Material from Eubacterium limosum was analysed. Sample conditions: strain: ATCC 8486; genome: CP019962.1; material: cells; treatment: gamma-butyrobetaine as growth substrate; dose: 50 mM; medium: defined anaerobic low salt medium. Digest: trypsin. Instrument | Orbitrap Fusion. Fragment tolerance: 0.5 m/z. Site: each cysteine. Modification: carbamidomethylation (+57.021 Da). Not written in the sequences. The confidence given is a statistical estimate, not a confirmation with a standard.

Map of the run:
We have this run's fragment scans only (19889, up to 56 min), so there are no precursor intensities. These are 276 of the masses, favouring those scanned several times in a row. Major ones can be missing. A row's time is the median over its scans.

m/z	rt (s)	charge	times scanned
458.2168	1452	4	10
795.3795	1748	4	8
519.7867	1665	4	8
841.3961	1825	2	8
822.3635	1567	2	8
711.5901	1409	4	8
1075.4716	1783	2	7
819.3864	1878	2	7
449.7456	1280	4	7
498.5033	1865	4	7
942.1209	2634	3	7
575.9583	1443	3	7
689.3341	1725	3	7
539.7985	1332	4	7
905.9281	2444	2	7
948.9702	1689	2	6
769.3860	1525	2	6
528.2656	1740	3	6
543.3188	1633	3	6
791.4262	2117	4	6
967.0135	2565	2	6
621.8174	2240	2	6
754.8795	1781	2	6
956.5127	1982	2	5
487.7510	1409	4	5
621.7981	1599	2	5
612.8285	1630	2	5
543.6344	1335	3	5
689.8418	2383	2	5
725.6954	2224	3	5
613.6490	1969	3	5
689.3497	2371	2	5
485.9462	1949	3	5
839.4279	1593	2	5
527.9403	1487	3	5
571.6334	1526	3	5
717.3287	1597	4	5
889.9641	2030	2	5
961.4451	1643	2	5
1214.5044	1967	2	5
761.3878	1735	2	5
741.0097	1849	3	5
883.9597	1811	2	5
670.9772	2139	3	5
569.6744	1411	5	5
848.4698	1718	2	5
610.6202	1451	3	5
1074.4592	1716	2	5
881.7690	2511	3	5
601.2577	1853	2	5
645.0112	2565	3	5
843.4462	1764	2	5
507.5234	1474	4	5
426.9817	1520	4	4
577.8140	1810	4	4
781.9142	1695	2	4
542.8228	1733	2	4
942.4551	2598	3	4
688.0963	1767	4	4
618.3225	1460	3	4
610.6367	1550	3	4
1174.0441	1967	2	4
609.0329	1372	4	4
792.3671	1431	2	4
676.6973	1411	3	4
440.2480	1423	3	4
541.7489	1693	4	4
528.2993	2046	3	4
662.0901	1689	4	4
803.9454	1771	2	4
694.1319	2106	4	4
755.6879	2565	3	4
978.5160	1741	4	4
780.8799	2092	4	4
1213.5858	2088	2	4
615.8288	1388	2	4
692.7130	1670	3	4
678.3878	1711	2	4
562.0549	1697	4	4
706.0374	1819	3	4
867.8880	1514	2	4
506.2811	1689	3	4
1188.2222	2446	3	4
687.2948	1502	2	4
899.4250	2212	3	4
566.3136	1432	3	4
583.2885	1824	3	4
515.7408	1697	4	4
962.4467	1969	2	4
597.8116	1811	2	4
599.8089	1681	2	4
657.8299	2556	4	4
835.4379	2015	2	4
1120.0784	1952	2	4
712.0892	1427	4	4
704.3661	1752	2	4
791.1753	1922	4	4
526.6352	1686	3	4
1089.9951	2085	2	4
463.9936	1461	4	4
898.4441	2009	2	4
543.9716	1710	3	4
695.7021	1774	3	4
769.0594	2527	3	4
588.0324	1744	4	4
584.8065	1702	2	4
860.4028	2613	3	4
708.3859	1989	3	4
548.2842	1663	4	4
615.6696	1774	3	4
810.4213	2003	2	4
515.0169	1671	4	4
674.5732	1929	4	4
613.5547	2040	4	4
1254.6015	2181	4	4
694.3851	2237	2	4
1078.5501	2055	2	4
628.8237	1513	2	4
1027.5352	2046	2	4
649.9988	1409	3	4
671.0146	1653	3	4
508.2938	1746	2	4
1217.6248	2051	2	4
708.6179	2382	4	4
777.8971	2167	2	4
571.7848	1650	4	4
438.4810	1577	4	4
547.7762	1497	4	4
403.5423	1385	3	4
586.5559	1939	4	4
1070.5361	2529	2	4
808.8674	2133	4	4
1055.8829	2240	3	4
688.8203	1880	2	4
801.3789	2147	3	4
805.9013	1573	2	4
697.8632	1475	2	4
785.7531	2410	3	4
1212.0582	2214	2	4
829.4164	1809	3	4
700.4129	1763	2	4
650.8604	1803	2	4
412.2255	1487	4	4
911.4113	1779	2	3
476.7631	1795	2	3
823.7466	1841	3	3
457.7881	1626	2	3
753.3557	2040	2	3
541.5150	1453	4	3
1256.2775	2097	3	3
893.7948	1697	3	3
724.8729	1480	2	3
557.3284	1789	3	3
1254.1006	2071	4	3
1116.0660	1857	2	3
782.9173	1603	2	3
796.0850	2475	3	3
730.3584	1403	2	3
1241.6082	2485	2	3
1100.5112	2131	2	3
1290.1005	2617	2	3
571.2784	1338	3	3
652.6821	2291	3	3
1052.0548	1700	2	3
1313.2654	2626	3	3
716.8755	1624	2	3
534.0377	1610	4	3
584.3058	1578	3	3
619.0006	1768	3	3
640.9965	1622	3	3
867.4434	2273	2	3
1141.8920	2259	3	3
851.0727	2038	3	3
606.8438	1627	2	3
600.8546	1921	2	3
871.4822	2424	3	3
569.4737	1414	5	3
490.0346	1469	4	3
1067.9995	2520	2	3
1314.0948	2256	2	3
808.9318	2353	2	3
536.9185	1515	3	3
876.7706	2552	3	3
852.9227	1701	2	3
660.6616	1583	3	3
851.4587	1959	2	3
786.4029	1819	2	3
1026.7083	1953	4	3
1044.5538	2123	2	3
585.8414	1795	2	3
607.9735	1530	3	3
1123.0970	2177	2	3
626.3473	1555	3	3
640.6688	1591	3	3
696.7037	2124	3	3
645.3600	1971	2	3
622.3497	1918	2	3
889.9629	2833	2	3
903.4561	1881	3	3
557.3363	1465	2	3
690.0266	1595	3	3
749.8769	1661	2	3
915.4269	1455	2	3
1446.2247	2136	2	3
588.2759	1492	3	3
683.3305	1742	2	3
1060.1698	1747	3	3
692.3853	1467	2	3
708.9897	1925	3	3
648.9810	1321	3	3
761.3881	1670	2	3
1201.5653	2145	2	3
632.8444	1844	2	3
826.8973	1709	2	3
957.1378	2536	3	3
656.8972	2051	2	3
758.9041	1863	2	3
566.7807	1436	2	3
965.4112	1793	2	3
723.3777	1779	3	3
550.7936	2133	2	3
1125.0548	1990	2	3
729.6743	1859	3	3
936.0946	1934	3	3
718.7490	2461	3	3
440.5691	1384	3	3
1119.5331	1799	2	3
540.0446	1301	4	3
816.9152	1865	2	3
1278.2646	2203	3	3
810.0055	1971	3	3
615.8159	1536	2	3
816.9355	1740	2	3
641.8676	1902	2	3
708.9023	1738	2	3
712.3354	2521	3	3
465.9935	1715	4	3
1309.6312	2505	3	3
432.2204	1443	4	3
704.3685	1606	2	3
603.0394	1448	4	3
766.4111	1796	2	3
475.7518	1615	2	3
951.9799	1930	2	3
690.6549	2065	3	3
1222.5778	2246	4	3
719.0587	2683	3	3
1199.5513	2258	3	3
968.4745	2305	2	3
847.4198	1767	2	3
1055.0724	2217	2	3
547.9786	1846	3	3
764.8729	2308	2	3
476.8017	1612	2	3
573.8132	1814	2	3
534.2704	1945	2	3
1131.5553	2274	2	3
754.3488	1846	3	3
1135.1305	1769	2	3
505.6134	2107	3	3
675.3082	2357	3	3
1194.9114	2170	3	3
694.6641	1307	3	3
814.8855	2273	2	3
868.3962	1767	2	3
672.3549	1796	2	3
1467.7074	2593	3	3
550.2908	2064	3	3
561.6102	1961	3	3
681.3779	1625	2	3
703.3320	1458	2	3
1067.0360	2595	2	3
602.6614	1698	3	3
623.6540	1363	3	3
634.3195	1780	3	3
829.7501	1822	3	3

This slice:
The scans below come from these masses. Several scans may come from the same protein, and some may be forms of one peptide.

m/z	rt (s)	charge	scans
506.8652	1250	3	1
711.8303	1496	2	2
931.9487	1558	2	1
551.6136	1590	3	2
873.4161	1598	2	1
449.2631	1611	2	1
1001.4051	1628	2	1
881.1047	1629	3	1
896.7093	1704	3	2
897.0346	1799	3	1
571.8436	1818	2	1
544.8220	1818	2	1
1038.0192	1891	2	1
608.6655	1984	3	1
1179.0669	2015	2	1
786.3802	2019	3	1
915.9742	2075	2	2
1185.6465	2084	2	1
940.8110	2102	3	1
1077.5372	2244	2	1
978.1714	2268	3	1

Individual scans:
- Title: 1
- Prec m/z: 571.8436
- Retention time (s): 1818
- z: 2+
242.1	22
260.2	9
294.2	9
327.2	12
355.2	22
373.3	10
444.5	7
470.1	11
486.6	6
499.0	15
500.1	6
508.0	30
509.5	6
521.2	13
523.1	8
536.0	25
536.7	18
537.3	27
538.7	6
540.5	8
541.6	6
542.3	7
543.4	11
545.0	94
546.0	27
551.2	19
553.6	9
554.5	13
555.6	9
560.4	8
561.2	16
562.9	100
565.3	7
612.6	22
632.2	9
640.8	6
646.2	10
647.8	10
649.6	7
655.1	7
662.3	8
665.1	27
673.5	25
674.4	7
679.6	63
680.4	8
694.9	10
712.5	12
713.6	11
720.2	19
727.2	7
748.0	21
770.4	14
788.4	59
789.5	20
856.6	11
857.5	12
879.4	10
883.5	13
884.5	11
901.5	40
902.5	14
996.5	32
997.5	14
Ion assignments:
y2 +IK	260.2
y3 +L	373.3
y4 +A	444.5
y6 +TQ	673.5
y7 +D	788.4
y8 +I	901.5
y9++ +L	508.0
y10++ +A	543.4
b3 +GAL	242.1
b4 +I	355.2
b8	770.4
b9 +L	883.5
b10 +I	996.5
a4	327.2
precursor-H2O++	562.9
y6 M+1	674.4
y7 M+1	789.5
y8 M+1	902.5
b10 M+1	997.5
Top hit: GALIDTQALIK
Est. probability: 0.99
Other candidates: none found
Source protein: 2-hydroxyacid dehydrogenase (PTZ04_05720, A0ABT5ULH1)

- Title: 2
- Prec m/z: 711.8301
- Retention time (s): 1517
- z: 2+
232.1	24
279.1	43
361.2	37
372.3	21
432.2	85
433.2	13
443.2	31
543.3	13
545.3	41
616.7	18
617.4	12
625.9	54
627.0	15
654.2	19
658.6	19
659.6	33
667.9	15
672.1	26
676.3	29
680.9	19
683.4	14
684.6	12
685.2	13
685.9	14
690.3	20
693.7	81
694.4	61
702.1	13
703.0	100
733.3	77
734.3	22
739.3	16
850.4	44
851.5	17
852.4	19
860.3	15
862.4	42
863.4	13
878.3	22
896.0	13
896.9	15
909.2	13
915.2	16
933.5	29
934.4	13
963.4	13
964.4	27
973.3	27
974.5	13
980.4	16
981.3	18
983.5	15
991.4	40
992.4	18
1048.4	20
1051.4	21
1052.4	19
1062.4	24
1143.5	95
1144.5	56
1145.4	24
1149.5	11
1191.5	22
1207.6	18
Ion assignments:
y2 +GR	232.1
y3 +E	361.2
y4 +A	432.2
y5 +I	545.3
y6 +M	676.3
y7 +G	733.3
y8 +E	862.4
y9 +A	933.5
y10 +D	1048.4
y11 +T	1149.5
y12++ +T	625.9
b7	690.3
b9 +GM	878.3
b10 +I	991.4
b11 +A	1062.4
b12 +E	1191.5
b6-H2O	543.3
b9-H2O	860.3
b10-H2O	973.3
a10	963.4
precursor-H2O++	703.0
y4 M+1	433.2
y7 M+1	734.3
y8 M+1	863.4
y9 M+1	934.4
b10-H2O M+1	974.5
b10 M+1	992.4
Top hit: ATTTDAEGMIAEGR
Est. probability: 0.99
Other candidates: none found
Source protein: Probable transaldolase (tal, A0A6N3B3T4)

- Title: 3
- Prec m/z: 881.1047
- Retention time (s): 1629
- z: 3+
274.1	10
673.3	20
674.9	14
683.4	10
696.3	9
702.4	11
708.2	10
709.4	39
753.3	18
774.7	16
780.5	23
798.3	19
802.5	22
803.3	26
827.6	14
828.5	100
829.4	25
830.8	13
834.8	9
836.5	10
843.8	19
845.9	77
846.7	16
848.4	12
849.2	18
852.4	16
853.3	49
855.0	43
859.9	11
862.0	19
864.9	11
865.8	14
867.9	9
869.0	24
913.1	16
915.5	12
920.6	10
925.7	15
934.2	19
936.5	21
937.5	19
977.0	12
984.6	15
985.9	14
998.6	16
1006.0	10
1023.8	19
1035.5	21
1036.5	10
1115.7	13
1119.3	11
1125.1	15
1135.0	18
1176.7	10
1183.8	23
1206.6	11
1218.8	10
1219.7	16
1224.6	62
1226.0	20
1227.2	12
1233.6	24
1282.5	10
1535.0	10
Ion assignments: none
Top hit: none found

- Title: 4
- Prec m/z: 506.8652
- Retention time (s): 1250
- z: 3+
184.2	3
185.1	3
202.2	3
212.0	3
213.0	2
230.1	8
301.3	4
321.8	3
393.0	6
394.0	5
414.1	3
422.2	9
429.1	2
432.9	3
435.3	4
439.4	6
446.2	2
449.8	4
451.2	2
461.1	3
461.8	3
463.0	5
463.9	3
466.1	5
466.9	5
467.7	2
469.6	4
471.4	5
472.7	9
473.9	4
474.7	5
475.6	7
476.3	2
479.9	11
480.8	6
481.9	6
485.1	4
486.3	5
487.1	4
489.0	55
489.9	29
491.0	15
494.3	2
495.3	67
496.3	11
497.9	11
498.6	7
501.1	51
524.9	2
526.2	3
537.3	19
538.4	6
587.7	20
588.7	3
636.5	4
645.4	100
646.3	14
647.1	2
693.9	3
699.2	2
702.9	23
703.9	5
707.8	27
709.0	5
Ion assignments:
y6++	422.2
y7++ +D	479.9
y8++ +D	537.3
y9++ +T	587.7
y10++ +D	645.4
y11++ +D	702.9
b2 +ND	230.1
precursor-H2O+++	501.1
Top hit: NDDTDDLEHCER
Est. probability: 0.99
Other candidates: none found
Source protein: Phosphohydrolase (B2M23_13500, A0AAC9W3A3)

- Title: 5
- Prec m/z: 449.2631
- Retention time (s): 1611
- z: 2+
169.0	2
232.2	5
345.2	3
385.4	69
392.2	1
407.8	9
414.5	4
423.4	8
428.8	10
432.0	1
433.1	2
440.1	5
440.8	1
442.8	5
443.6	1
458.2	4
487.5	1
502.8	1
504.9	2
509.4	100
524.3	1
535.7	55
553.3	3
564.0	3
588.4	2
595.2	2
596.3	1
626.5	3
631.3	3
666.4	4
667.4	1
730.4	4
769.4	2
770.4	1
Ion assignments:
y2 +GR	232.2
y3 +L	345.2
y4 +L	458.2
y7 +PDV	769.4
y7++	385.4
b6	553.3
b7 +L	666.4
b7 M+1	667.4
y7 M+1	770.4
Top hit: GAPDVLLGR
Est. probability: 0.45
Other candidates: none found
Source protein: P-type Ca(2+) transporter (PTZ04_01775, A0ABT5UJA2), if the peptide is right

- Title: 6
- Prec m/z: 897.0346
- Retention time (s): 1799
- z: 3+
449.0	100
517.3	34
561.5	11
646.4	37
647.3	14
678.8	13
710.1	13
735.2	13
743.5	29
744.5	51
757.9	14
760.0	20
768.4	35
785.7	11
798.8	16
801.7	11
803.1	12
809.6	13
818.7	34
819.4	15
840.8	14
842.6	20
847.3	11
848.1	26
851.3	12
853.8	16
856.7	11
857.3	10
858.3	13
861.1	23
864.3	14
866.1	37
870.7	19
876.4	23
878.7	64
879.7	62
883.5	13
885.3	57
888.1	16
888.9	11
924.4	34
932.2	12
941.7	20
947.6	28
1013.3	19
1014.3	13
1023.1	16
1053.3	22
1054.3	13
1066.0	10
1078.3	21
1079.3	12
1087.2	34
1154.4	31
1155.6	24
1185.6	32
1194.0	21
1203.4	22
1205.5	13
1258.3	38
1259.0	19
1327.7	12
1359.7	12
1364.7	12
Ion assignments:
y4	517.3
y5 +E	646.4
y7 +DY	924.4
y8 +E	1053.3
y9 +T	1154.4
b10	1203.4
b13++ +CTA	768.4
b14++ +T	818.7
b15++ +E	883.5
b18++ +DYE	1087.2
b20++ +DV	1194.0
b21++ +Q	1258.3
y5 M+1	647.3
y8 M+1	1054.3
y9 M+1	1155.6
Top hit: N[Deamidated]WEEKDEDGVCTATEDYEDVQR
Est. probability: 0.60
Other candidates: none found
Source protein: tRNA-specific 2-thiouridylase MnmA (mnmA, A0AAC9QVR7), if the peptide is right

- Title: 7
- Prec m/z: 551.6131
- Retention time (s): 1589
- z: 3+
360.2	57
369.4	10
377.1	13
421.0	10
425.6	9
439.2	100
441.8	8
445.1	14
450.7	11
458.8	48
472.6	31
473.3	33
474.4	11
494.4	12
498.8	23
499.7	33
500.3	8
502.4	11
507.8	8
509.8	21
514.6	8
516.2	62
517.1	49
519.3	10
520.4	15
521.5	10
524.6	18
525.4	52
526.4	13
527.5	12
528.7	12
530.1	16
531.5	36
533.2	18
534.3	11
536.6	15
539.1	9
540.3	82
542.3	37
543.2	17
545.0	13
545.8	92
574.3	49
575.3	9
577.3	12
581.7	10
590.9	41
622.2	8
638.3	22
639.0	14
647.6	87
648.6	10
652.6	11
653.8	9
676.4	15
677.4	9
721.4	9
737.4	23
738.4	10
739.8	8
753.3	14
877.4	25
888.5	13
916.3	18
Ion assignments:
y3 +GQR	360.2
y4 +L	473.3
y5 +T	574.3
y6 +Y	737.4
y7++ +Y	450.7
y8++ +M	516.2
b6	622.2
b7 +M	753.3
b7++	377.1
b8++ +Y	458.8
b9++ +Y	540.3
b10++ +T	590.9
b11++ +L	647.6
b13++ +GQ	739.8
y7-H2O++	441.8
precursor-H2O+++	545.8
y4 M+1	474.4
y5 M+1	575.3
y6 M+1	738.4
Top hit: GKHEGLMYYTLGQR
Est. probability: 0.99
Other candidates: none found
Source protein: tRNA-specific 2-thiouridylase MnmA (mnmA, A0AAC9QVR7)

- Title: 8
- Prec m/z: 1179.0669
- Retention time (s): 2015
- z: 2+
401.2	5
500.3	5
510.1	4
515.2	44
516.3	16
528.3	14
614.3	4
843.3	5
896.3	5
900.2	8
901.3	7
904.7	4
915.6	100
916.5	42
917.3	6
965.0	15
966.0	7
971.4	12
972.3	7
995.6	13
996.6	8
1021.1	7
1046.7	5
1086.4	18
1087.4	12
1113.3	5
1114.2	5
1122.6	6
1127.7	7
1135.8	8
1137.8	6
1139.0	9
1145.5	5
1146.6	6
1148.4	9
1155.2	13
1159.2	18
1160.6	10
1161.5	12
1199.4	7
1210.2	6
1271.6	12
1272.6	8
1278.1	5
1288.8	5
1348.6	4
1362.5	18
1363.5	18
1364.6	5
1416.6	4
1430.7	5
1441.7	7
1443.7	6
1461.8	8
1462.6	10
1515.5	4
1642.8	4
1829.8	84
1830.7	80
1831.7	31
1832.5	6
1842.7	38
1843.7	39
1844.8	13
Ion assignments:
y5	515.2
y6 +V	614.3
y8 +DN	843.3
y9 +G	900.2
y10 +A	971.4
y11 +D	1086.4
y12 +L	1199.4
y13 +Y	1362.5
y18	1829.8
y18++	915.6
y19++ +V	965.0
b5	528.3
b9	896.3
b10 +V	995.6
b12 +YL	1271.6
b18	1842.7
y14-H2O	1443.7
b5-H2O	510.1
a5	500.3
y5 M+1	516.3
y10 M+1	972.3
b10 M+1	996.6
y11 M+1	1087.4
b12 M+1	1272.6
y13 M+1	1363.5
y18 M+1	1830.7
b18 M+1	1843.7
Top hit: AEDLVPGDVVYLDAGDNVPADGR
Est. probability: 0.99
Other candidates: none found
Source protein: P-type Ca(2+) transporter (PTZ04_01775, A0ABT5UJA2)

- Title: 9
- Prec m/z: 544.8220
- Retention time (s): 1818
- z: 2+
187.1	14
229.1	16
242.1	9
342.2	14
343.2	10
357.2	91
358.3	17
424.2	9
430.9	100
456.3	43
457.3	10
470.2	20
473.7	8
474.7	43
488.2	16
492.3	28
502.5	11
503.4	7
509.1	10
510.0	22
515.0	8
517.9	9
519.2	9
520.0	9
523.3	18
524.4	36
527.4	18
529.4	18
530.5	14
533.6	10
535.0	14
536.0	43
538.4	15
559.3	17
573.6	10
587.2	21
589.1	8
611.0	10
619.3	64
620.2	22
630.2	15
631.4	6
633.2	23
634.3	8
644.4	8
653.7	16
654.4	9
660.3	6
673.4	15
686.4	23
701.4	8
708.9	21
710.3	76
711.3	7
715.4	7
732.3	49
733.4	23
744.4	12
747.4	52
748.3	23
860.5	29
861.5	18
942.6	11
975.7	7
Ion assignments:
y3 +PLK	357.2
y4 +V	456.3
y5 +Y	619.3
y6 +Q	747.4
y7 +I	860.5
y7++	430.9
y8++ +D	488.2
b2 +LD	229.1
b3 +I	342.2
b4 +Q	470.2
b5 +Y	633.2
b6 +V	732.3
b8 +PL	942.6
y2-H2O	242.1
b6-NH3	715.4
precursor-H2O++	536.0
y3 M+1	358.3
y4 M+1	457.3
y5 M+1	620.2
b5 M+1	634.3
b6 M+1	733.4
y6 M+1	748.3
y7 M+1	861.5
Top hit: LDIQYVPLK
Est. probability: 0.99
Other candidates: none found
Source protein: 2-hydroxyacid dehydrogenase (PTZ04_05720, A0ABT5ULH1)

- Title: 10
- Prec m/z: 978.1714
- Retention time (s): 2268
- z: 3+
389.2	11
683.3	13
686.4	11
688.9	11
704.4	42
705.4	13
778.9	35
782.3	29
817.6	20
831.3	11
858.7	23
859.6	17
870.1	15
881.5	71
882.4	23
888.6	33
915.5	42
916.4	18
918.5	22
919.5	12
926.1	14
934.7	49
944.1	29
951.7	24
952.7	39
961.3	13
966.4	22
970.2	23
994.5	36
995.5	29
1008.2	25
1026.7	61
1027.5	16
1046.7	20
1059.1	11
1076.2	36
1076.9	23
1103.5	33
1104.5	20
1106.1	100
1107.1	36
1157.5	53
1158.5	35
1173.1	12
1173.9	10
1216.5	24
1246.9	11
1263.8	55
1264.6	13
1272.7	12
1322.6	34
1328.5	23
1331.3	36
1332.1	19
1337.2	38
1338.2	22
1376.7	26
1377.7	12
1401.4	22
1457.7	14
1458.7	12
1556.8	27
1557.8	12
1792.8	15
Ion assignments:
y3 +EKI	389.2
y6 +DSI	704.4
y8 +TI	918.5
y10 +GA	1046.7
y11 +G	1103.5
y13 +CL	1376.7
y13++	688.9
y16++ +GQV	831.3
y17++ +D	888.6
y18++ +Y	970.2
y19++ +L	1026.7
y20++ +V	1076.2
y25++	1331.3
b7	683.3
b8 +V	782.3
b9 +V	881.5
b10 +L	994.5
b11 +Y	1157.5
b14 +DGQ	1457.7
b15 +V	1556.8
b15++	778.9
b17++ +CL	915.5
b18++ +G	944.1
b20++ +GA	1008.2
b23++ +TID	1173.1
b26++ +SIE	1337.2
b27++ +K	1401.4
b22-H2O++	1106.1
b25-H2O++	1263.8
y12 or b24++	1216.5
b25++ or b12	1272.7
y6 M+1	705.4
b9 M+1	882.4
y8 M+1	919.5
b10 M+1	995.5
y11 M+1	1104.5
b11 M+1	1158.5
y13 M+1	1377.7
b14 M+1	1458.7
b15 M+1	1557.8
Top hit: AVTPGQEVVLYDGQVCLGGATIDSIEKI
Est. probability: 0.99
Other candidates: none found
Source protein: tRNA-specific 2-thiouridylase MnmA (mnmA, A0AAC9QVR7)

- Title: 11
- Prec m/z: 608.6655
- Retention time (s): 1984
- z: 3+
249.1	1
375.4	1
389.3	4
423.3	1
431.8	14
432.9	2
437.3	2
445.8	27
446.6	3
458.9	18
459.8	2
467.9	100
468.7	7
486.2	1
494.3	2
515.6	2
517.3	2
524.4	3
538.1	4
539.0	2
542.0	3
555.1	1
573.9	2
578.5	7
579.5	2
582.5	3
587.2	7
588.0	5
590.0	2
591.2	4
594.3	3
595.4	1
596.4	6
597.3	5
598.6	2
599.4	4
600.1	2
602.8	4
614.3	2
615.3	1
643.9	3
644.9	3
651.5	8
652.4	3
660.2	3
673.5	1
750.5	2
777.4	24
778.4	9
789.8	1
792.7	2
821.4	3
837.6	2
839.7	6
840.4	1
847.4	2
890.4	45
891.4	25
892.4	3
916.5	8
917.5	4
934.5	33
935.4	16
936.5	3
Ion assignments:
y5	651.5
y7 +SV	837.6
y8 +P	934.5
y8++	467.9
y9++ +I	524.4
b5	614.3
b6 +Y	777.4
b7 +I	890.4
b7++	445.8
b11++	643.9
y8-H2O	916.5
y8-H2O++	458.9
y5 M+1	652.4
b6 M+1	778.4
b7 M+1	891.4
y8 M+1	935.4
Top hit: KDQLEYIPSVIEYVK
Est. probability: 0.99
Other candidates: none found
Source protein: ATP-binding protein (B2M23_10570, A0AAC9W376)

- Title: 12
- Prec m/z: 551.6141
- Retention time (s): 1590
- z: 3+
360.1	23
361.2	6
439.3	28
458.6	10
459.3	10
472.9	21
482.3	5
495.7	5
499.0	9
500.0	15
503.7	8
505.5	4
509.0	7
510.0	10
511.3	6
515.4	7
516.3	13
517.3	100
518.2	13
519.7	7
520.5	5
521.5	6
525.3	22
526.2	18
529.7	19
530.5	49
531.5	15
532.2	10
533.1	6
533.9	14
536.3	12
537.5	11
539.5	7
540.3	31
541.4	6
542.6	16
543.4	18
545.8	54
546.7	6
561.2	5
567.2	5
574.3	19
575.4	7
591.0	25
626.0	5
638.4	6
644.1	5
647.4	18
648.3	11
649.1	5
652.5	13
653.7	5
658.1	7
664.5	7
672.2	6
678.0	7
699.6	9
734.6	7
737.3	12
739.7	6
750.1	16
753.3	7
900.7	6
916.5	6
Same precursor as scan 7 and at about the same time. The peaks in common include scan 7's b8++, b9++, b10++, b11++, y3, y5, y6 and y8++.
Ion assignments:
y3 +GQR	360.1
y5 +TL	574.3
y6 +Y	737.3
y8++ +MY	516.3
b7	753.3
b8 +Y	916.5
b8++	458.6
b9++ +Y	540.3
b10++ +T	591.0
b11++ +L	647.4
precursor-H2O+++	545.8
y3 M+1	361.2
y5 M+1	575.4
Top hit: GKHEGLMYYTLGQR
Est. probability: 0.99
Other candidates: none found
Source protein: tRNA-specific 2-thiouridylase MnmA (mnmA, A0AAC9QVR7)

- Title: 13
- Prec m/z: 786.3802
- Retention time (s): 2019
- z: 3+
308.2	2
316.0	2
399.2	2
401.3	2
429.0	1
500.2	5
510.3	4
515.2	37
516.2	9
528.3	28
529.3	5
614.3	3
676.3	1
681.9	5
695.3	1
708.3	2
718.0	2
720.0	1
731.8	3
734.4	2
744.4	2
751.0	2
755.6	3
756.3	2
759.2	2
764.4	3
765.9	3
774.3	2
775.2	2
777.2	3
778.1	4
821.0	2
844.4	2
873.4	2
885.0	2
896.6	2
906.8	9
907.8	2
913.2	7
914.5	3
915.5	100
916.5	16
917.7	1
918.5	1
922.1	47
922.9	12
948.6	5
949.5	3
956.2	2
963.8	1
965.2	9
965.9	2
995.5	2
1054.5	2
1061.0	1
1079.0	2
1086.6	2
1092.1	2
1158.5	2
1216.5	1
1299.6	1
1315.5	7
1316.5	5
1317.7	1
The same neutral mass as scan 8, in a different charge state and at about the same time. Shared peaks include scan 8's b5, b10, y5, y6, y18++ and y19++.
Ion assignments:
y5	515.2
y6 +V	614.3
y13++	681.9
y18++	915.5
y19++ +V	965.2
y21++ +DL	1079.0
b5	528.3
b10	995.5
b11 +Y	1158.5
b18++	922.1
b22++	1092.1
b5-H2O	510.3
b21-H2O++	1054.5
a5	500.2
y18-H2O++ or y18-NH3++	906.8
y5 M+1	516.2
b5 M+1	529.3
Top hit: AEDLVPGDVVYLDAGDNVPADGR
Est. probability: 0.99
Other candidates: none found
Source protein: P-type Ca(2+) transporter (PTZ04_01775, A0ABT5UJA2)

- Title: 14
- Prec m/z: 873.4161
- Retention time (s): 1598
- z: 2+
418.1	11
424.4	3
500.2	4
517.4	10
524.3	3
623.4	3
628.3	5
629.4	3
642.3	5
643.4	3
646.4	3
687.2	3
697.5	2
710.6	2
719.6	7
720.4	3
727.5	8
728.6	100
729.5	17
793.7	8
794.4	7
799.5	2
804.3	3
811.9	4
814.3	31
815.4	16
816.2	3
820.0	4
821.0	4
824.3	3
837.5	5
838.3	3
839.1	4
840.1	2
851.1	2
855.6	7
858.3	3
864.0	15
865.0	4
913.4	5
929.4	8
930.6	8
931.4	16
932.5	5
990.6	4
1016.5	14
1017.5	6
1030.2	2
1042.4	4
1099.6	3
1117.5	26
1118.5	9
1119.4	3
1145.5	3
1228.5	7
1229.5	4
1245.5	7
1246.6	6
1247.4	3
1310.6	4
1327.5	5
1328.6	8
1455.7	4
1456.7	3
Ion assignments:
y4	418.1
y5 +V	517.4
y6 +E	646.4
y8 +PA	814.3
y9 +D	929.4
y10 +S	1016.5
y11 +T	1117.5
y12 +Q	1245.5
y12++	623.4
y14++ +PI	728.6
y15++ +M	793.7
b9	931.4
b9-H2O	913.4
b13-NH3	1310.6
precursor-H2O++	864.0
y8 M+1	815.4
b9 M+1	932.5
y10 M+1	1017.5
y11 M+1	1118.5
y12 M+1	1246.6
Top hit: TGMPIQTSDPAEVGADR at M+1
Est. probability: 0.90
Other candidates: none found
Source protein: Type III pantothenate kinase (coaX, A0AAC9QTH8)

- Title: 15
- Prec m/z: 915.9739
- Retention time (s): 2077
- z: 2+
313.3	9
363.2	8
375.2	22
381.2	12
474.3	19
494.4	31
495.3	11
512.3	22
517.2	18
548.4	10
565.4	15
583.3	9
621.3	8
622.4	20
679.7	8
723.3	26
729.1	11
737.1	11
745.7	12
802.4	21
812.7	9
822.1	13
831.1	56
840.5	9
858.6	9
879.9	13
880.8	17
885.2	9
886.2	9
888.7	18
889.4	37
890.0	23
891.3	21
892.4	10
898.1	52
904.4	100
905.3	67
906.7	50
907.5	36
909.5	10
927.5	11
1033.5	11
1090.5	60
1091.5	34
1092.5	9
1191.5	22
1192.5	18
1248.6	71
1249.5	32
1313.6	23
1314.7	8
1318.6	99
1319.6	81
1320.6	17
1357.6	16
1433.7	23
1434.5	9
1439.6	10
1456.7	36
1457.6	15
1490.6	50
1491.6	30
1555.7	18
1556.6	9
Ion assignments:
y3 +VEK	375.2
y4 +V	474.3
y5 +F	621.3
y7 +PW	904.4
y8 +E	1033.5
y9 +G	1090.5
y10 +T	1191.5
y11 +G	1248.6
y13 +GQ	1433.7
y14 +G	1490.6
y15++ +I	802.4
y16++ +G	831.1
b7	583.3
b11	927.5
b14 +PWF	1357.6
b15 +V	1456.7
b16 +V	1555.7
y16-H2O++	822.1
b5-NH3	381.2
b9-H2O	723.3
b11-H2O	909.5
b15-NH3	1439.6
precursor-H2O++	906.7
y7 M+1	905.3
y9 M+1	1091.5
y11 M+1	1249.5
y13 M+1	1434.5
b15 M+1	1457.6
y14 M+1	1491.6
b16 M+1	1556.6
Top hit: GLGIGGQGTGEPWFVVEK
Est. probability: 0.99
Other candidates: none found
Source protein: tRNA-specific 2-thiouridylase MnmA (mnmA, A0AAC9QVR7)

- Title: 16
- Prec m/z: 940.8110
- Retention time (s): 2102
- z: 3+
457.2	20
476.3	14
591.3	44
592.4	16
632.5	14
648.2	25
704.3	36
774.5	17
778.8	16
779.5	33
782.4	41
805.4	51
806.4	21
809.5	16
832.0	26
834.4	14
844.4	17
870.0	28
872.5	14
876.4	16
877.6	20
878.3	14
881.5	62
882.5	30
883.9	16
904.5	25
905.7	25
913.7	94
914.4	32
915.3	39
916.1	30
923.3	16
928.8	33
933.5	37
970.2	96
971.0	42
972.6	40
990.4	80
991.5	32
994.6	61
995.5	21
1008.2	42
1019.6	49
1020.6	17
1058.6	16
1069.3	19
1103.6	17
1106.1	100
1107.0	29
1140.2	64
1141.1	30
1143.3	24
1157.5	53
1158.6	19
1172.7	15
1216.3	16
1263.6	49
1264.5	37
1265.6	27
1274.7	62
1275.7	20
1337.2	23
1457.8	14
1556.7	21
Ion assignments:
y4	476.3
y5 +D	591.3
y6 +I	704.3
y7 +T	805.4
y8 +A	876.4
y9 +G	933.5
y10 +G	990.4
y11 +L	1103.6
y12 +C	1263.6
y12++	632.5
y15++ +GQV	774.5
y16++ +D	832.0
y17++ +Y	913.7
y18++ +L	970.2
y19++ +V	1019.6
y20++ +V	1069.3
y24++	1274.7
b8	782.4
b9 +V	881.5
b10 +L	994.6
b11 +Y	1157.5
b14 +DGQ	1457.8
b15 +V	1556.7
b15++	778.8
b17++ +CL	915.3
b19++ +GG	972.6
b20++ +A	1008.2
b21++ +T	1058.6
b23++ +ID	1172.7
b24++ +S	1216.3
b26++ +IE	1337.2
y17-H2O++	904.5
b22-H2O++	1106.1
y5 M+1	592.4
y7 M+1	806.4
b9 M+1	882.5
y10 M+1	991.5
b10 M+1	995.5
b11 M+1	1158.6
y12 M+1	1264.5
Top hit: AVTPGQEVVLYDGQVCLGGATIDSIEK at M+1
Est. probability: 0.99
Other candidates: none found
Source protein: tRNA-specific 2-thiouridylase MnmA (mnmA, A0AAC9QVR7)

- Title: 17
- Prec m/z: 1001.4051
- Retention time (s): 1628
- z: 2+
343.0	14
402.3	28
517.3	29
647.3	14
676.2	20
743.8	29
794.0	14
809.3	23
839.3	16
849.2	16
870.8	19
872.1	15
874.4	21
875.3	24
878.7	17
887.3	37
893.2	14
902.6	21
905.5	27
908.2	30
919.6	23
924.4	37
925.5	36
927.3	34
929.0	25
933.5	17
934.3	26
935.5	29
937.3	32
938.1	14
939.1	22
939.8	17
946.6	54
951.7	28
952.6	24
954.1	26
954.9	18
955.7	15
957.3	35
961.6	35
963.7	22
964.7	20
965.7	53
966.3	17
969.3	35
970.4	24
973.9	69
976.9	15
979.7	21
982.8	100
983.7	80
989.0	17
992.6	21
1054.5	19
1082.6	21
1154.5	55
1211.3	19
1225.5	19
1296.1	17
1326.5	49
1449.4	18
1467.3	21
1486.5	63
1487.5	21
Ion assignments:
y3 +VQR	402.3
y4 +D	517.3
y6 +YE	809.3
y7 +D	924.4
y9 +TE	1154.5
y10 +A	1225.5
y11 +T	1326.5
y12 +C	1486.5
y12++	743.8
b6	676.2
precursor-H2O++	992.6
y12 M+1	1487.5
Top hit: DEDGVCTATEDYEDVQR
Est. probability: 0.99
Other candidates: none found
Source protein: tRNA-specific 2-thiouridylase MnmA (mnmA, A0AAC9QVR7)

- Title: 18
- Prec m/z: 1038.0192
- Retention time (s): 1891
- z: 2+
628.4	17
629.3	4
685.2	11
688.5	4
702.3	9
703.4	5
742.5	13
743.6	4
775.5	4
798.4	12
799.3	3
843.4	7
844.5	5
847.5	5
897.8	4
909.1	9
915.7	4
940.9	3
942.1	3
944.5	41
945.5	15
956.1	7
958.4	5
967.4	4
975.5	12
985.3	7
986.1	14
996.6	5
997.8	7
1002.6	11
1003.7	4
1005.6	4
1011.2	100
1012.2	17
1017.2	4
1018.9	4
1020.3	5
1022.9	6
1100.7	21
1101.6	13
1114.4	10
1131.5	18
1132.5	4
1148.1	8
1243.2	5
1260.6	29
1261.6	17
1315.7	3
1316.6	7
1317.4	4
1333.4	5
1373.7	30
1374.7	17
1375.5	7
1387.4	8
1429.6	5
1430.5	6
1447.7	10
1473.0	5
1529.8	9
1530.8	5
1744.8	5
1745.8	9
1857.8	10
Ion assignments:
y6	628.4
y7 +N	742.5
y8 +T	843.4
y9 +T	944.5
y11 +GV	1100.7
y12 +C	1260.6
y13 +I	1373.7
y15 +GV	1529.8
b7	702.3
b9 +IC	975.5
b11 +GV	1131.5
b14 +TTN	1447.7
b17 +PSL	1744.8
b18 +I	1857.8
b7-NH3	685.2
b8-NH3	798.4
b9-NH3	958.4
b11-NH3	1114.4
b13-H2O	1315.7
b13-NH3	1316.6
b14-H2O	1429.6
y6 M+1	629.3
b7 M+1	703.4
y7 M+1	743.6
b8-NH3 M+1	799.3
y8 M+1	844.5
y11 M+1	1101.6
b11 M+1	1132.5
y12 M+1	1261.6
y13 M+1	1374.7
y15 M+1	1530.8
Top hit: NANDMGVICGVTTNPSLIAK
Est. probability: 0.99
Other candidates: none found
Source protein: Probable transaldolase (tal, A0A6N3B3T4)

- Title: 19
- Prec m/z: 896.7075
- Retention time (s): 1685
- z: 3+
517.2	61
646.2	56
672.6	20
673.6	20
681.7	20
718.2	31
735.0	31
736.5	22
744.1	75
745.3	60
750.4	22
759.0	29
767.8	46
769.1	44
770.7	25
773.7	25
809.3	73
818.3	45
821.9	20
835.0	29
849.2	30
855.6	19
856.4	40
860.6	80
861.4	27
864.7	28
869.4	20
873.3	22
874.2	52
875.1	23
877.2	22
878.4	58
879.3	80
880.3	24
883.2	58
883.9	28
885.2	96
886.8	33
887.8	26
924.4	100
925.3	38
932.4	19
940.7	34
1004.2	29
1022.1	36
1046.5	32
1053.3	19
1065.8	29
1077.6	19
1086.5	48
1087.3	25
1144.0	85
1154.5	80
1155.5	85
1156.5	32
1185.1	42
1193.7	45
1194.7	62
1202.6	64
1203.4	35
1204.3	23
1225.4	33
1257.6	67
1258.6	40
Compared with scan 17, this peptide measures about 686.31 Da heavier. Recurring here: that scan's y4, y6, y7, y9, y10 and y12++.
Ion assignments:
y4	517.2
y5 +E	646.2
y6 +Y	809.3
y7 +D	924.4
y8 +E	1053.3
y9 +T	1154.5
y10 +A	1225.4
y12++ +CT	744.1
y14++ +GV	821.9
y15++ +D	879.3
y18++ +KDE	1065.8
y20++ +EE	1194.7
b8	1046.5
b10 +GV	1202.6
b11++ +C	681.7
b13++ +TA	767.8
b14++ +T	818.3
b15++ +E	883.2
b17++ +DY	1022.1
b18++ +E	1086.5
b19++ +D	1144.0
b20++ +V	1193.7
b21++ +Q	1257.6
b13-H2O++	759.0
b18-H2O++	1077.6
y7 M+1	925.3
b10 M+1	1203.4
Top hit: NWEEKDEDGVCTATEDYEDVQR
Est. probability: 0.99
Other candidates: none found
Source protein: tRNA-specific 2-thiouridylase MnmA (mnmA, A0AAC9QVR7)

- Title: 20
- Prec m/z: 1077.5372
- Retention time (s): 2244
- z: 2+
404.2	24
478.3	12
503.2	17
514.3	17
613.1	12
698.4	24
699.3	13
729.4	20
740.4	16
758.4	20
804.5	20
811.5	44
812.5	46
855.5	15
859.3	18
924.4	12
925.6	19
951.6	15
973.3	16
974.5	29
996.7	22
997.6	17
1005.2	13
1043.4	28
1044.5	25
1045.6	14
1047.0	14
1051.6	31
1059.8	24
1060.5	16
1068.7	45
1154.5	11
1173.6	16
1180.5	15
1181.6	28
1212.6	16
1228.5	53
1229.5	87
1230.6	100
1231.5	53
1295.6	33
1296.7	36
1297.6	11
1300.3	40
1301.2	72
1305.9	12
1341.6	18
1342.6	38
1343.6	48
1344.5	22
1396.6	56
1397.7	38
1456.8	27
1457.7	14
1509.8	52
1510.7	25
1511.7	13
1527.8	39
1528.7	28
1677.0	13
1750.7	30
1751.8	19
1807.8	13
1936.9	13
Ion assignments:
y4	404.2
y5 +V	503.2
y8 +STI	804.5
y9 +F	951.6
y11 +DN	1180.5
y12 +D	1295.6
y13 +T	1396.6
y14 +L	1509.8
b7	758.4
b8 +T	859.3
b9 +D	974.5
b16	1750.7
y18-NH3	1936.9
b5-H2O	514.3
b7-H2O	740.4
precursor-H2O++	1068.7
y13 M+1	1397.7
y14 M+1	1510.7
b16 M+1	1751.8
Top hit: EAAEMILTDDNFSTIVSAVK
Est. probability: 0.90
Other candidates: none found
Source protein: P-type Ca(2+) transporter (PTZ04_01775, A0ABT5UJA2)

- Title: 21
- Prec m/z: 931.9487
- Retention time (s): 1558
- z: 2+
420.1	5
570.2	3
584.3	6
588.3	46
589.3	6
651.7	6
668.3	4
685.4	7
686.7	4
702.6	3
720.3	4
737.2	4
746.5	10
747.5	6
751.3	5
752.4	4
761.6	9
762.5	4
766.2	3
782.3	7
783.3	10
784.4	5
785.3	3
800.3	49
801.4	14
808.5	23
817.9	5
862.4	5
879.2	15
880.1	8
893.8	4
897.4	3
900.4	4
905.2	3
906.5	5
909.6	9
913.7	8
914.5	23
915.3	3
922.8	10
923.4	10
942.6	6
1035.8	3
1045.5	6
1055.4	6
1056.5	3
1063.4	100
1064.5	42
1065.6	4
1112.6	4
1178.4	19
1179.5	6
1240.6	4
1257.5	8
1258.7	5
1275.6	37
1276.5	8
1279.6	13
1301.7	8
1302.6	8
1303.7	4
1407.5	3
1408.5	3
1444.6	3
Ion assignments:
y4	420.1
y6 +PA	588.3
y7 +Y	751.3
y8 +G	808.5
y9 +T	909.6
y11 +PG	1063.4
y12 +D	1178.4
y13 +T	1279.6
y14 +Q	1407.5
y15++ +N	761.6
y16++ +I	817.9
b5	584.3
b6 +T	685.4
b7 +D	800.3
b8 +P	897.4
b10 +GT	1055.4
b11 +G	1112.6
b12 +Y	1275.6
y6-H2O	570.2
y11-H2O	1045.5
b6-NH3	668.3
b7-H2O	782.3
b7-NH3	783.3
b8-H2O	879.2
b12-H2O	1257.5
precursor-H2O++	922.8
y6 M+1	589.3
b7-NH3 M+1	784.4
b7 M+1	801.4
b8-H2O M+1	880.1
b10 M+1	1056.5
y11 M+1	1064.5
y12 M+1	1179.5
b12-H2O M+1	1258.7
b12 M+1	1276.5
y14 M+1	1408.5
Top hit: LDINQTDPGTGYPASGTR
Est. probability: 0.99
Other candidates: none found
Source protein: Sulfite reductase subunit C (B2M23_16120, A0AAC9W4C0)

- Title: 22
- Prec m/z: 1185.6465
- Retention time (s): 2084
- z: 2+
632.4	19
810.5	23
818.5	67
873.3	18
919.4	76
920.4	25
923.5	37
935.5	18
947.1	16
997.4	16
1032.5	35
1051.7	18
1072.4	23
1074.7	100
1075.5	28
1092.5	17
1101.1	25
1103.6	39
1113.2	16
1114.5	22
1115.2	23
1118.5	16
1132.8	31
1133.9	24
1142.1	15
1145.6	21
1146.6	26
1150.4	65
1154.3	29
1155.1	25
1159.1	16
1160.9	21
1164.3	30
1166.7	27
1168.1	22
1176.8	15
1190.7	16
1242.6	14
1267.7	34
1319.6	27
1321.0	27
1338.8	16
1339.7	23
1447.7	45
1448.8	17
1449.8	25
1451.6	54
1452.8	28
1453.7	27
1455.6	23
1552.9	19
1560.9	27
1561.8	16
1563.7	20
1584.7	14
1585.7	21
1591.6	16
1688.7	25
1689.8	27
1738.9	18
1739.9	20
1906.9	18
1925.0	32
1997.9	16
Ion assignments:
y6	632.4
y8 +GE	818.5
y9 +T	919.4
y10 +L	1032.5
y11 +A	1103.6
y12 +S	1190.7
y13 +E	1319.6
y14 +Q	1447.7
y15 +I	1560.9
y16 +Q	1688.7
y21++	1072.4
b8	810.5
b9 +I	923.5
b10 +Q	1051.7
b12 +ES	1267.7
b13 +A	1338.8
b14 +L	1451.6
b15 +T	1552.9
b17 +GE	1738.9
b19 +SV	1925.0
b19-H2O	1906.9
precursor-H2O++	1176.8
y9 M+1	920.4
y14 M+1	1448.8
b14 M+1	1452.8
y15 M+1	1561.8
y16 M+1	1689.8
b17 M+1	1739.9
Top hit: LIEAAALQIQESALTGESVAVEK
Est. probability: 0.99
Other candidates: none found
Source protein: P-type Ca(2+) transporter (PTZ04_01775, A0ABT5UJA2)

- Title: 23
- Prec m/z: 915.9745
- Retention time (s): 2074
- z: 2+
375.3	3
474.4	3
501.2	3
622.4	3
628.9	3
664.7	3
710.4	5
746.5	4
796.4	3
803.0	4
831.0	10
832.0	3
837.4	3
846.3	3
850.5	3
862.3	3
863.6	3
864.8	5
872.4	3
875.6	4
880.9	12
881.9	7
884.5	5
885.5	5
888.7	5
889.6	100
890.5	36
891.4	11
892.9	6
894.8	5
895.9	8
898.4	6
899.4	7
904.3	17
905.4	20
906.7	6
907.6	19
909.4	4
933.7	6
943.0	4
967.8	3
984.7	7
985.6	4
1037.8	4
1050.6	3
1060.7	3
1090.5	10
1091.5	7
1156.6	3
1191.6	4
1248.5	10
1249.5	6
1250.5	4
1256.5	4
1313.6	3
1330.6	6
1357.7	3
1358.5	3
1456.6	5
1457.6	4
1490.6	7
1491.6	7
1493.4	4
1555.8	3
The same precursor as scan 15 and at about the same time. Recurring here: scan 15's y3, y4, y7, y9, y10, y11, y14 and y16++.
Ion assignments:
y3 +VEK	375.3
y4 +V	474.4
y7 +PWF	904.3
y9 +GE	1090.5
y10 +T	1191.6
y11 +G	1248.5
y14 +GGQ	1490.6
y16++ +GI	831.0
b14	1357.7
b15 +V	1456.6
b16 +V	1555.8
b11-H2O	909.4
a11	899.4
y9 M+1	1091.5
y11 M+1	1249.5
b15 M+1	1457.6
y14 M+1	1491.6
Top hit: GLGIGGQGTGEPWFVVEK
Est. probability: 0.99
Other candidates: none found
Source protein: tRNA-specific 2-thiouridylase MnmA (mnmA, A0AAC9QVR7)

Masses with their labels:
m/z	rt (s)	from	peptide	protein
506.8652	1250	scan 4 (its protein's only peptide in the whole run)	NDDTDDLEHCER	Phosphohydrolase (A0AAC9W3A3) (rests on one peptide)
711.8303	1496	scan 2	ATTTDAEGMIAEGR	tal
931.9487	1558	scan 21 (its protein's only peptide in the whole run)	LDINQTDPGTGYPASGTR	Sulfite reductase subunit C (A0AAC9W4C0) (rests on one peptide)
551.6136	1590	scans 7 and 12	GKHEGLMYYTLGQR	mnmA
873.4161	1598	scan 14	TGMPIQTSDPAEVGADR at M+1	coaX
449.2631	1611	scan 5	GAPDVLLGR (only a guess)	P-type Ca(2+) transporter (A0ABT5UJA2), if the peptide is right
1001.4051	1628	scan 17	DEDGVCTATEDYEDVQR	mnmA
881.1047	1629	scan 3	unknown	-
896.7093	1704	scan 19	NWEEKDEDGVCTATEDYEDVQR	mnmA
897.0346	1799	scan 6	N[Deamidated]WEEKDEDGVCTATEDYEDVQR (uncertain)	mnmA, if the peptide is right
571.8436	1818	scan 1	GALIDTQALIK	2-hydroxyacid dehydrogenase (A0ABT5ULH1)
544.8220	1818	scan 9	LDIQYVPLK	2-hydroxyacid dehydrogenase (A0ABT5ULH1)
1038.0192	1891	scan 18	NANDMGVICGVTTNPSLIAK	tal
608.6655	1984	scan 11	KDQLEYIPSVIEYVK	ATP-binding protein (A0AAC9W376)
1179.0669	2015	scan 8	AEDLVPGDVVYLDAGDNVPADGR	P-type Ca(2+) transporter (A0ABT5UJA2)
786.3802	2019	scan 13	AEDLVPGDVVYLDAGDNVPADGR	P-type Ca(2+) transporter (A0ABT5UJA2)
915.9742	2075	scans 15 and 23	GLGIGGQGTGEPWFVVEK	mnmA
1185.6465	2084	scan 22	LIEAAALQIQESALTGESVAVEK	P-type Ca(2+) transporter (A0ABT5UJA2)
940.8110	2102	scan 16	AVTPGQEVVLYDGQVCLGGATIDSIEK at M+1	mnmA
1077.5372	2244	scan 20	EAAEMILTDDNFSTIVSAVK	P-type Ca(2+) transporter (A0ABT5UJA2)
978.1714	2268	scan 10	AVTPGQEVVLYDGQVCLGGATIDSIEKI	mnmA

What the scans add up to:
- Scans 1 and 9: 2 peptides of 2-hydroxyacid dehydrogenase (PTZ04_05720, A0ABT5ULH1). These scans cover residues 181-189 and 232-242 of its 345 residues.
- Scans 2 and 18: 2 peptides of Probable transaldolase (tal, A0A6N3B3T4). These scans cover residues 15-34 and 60-73 of its 218 residues.
- Scans 7, 10, 12, 15, 16, 17, 19 and 23: 6 peptides of tRNA-specific 2-thiouridylase MnmA (mnmA, A0AAC9QVR7). These scans cover residues 34-55, 225-238, 240-257 and 332-359 of its 359 residues. Scan 6 may belong here too.
- Scans 8, 13, 20 and 22: 3 peptides of P-type Ca(2+) transporter (PTZ04_01775, A0ABT5UJA2). These scans cover residues 138-183 and 661-680 of its 895 residues. Scan 5 may belong here too.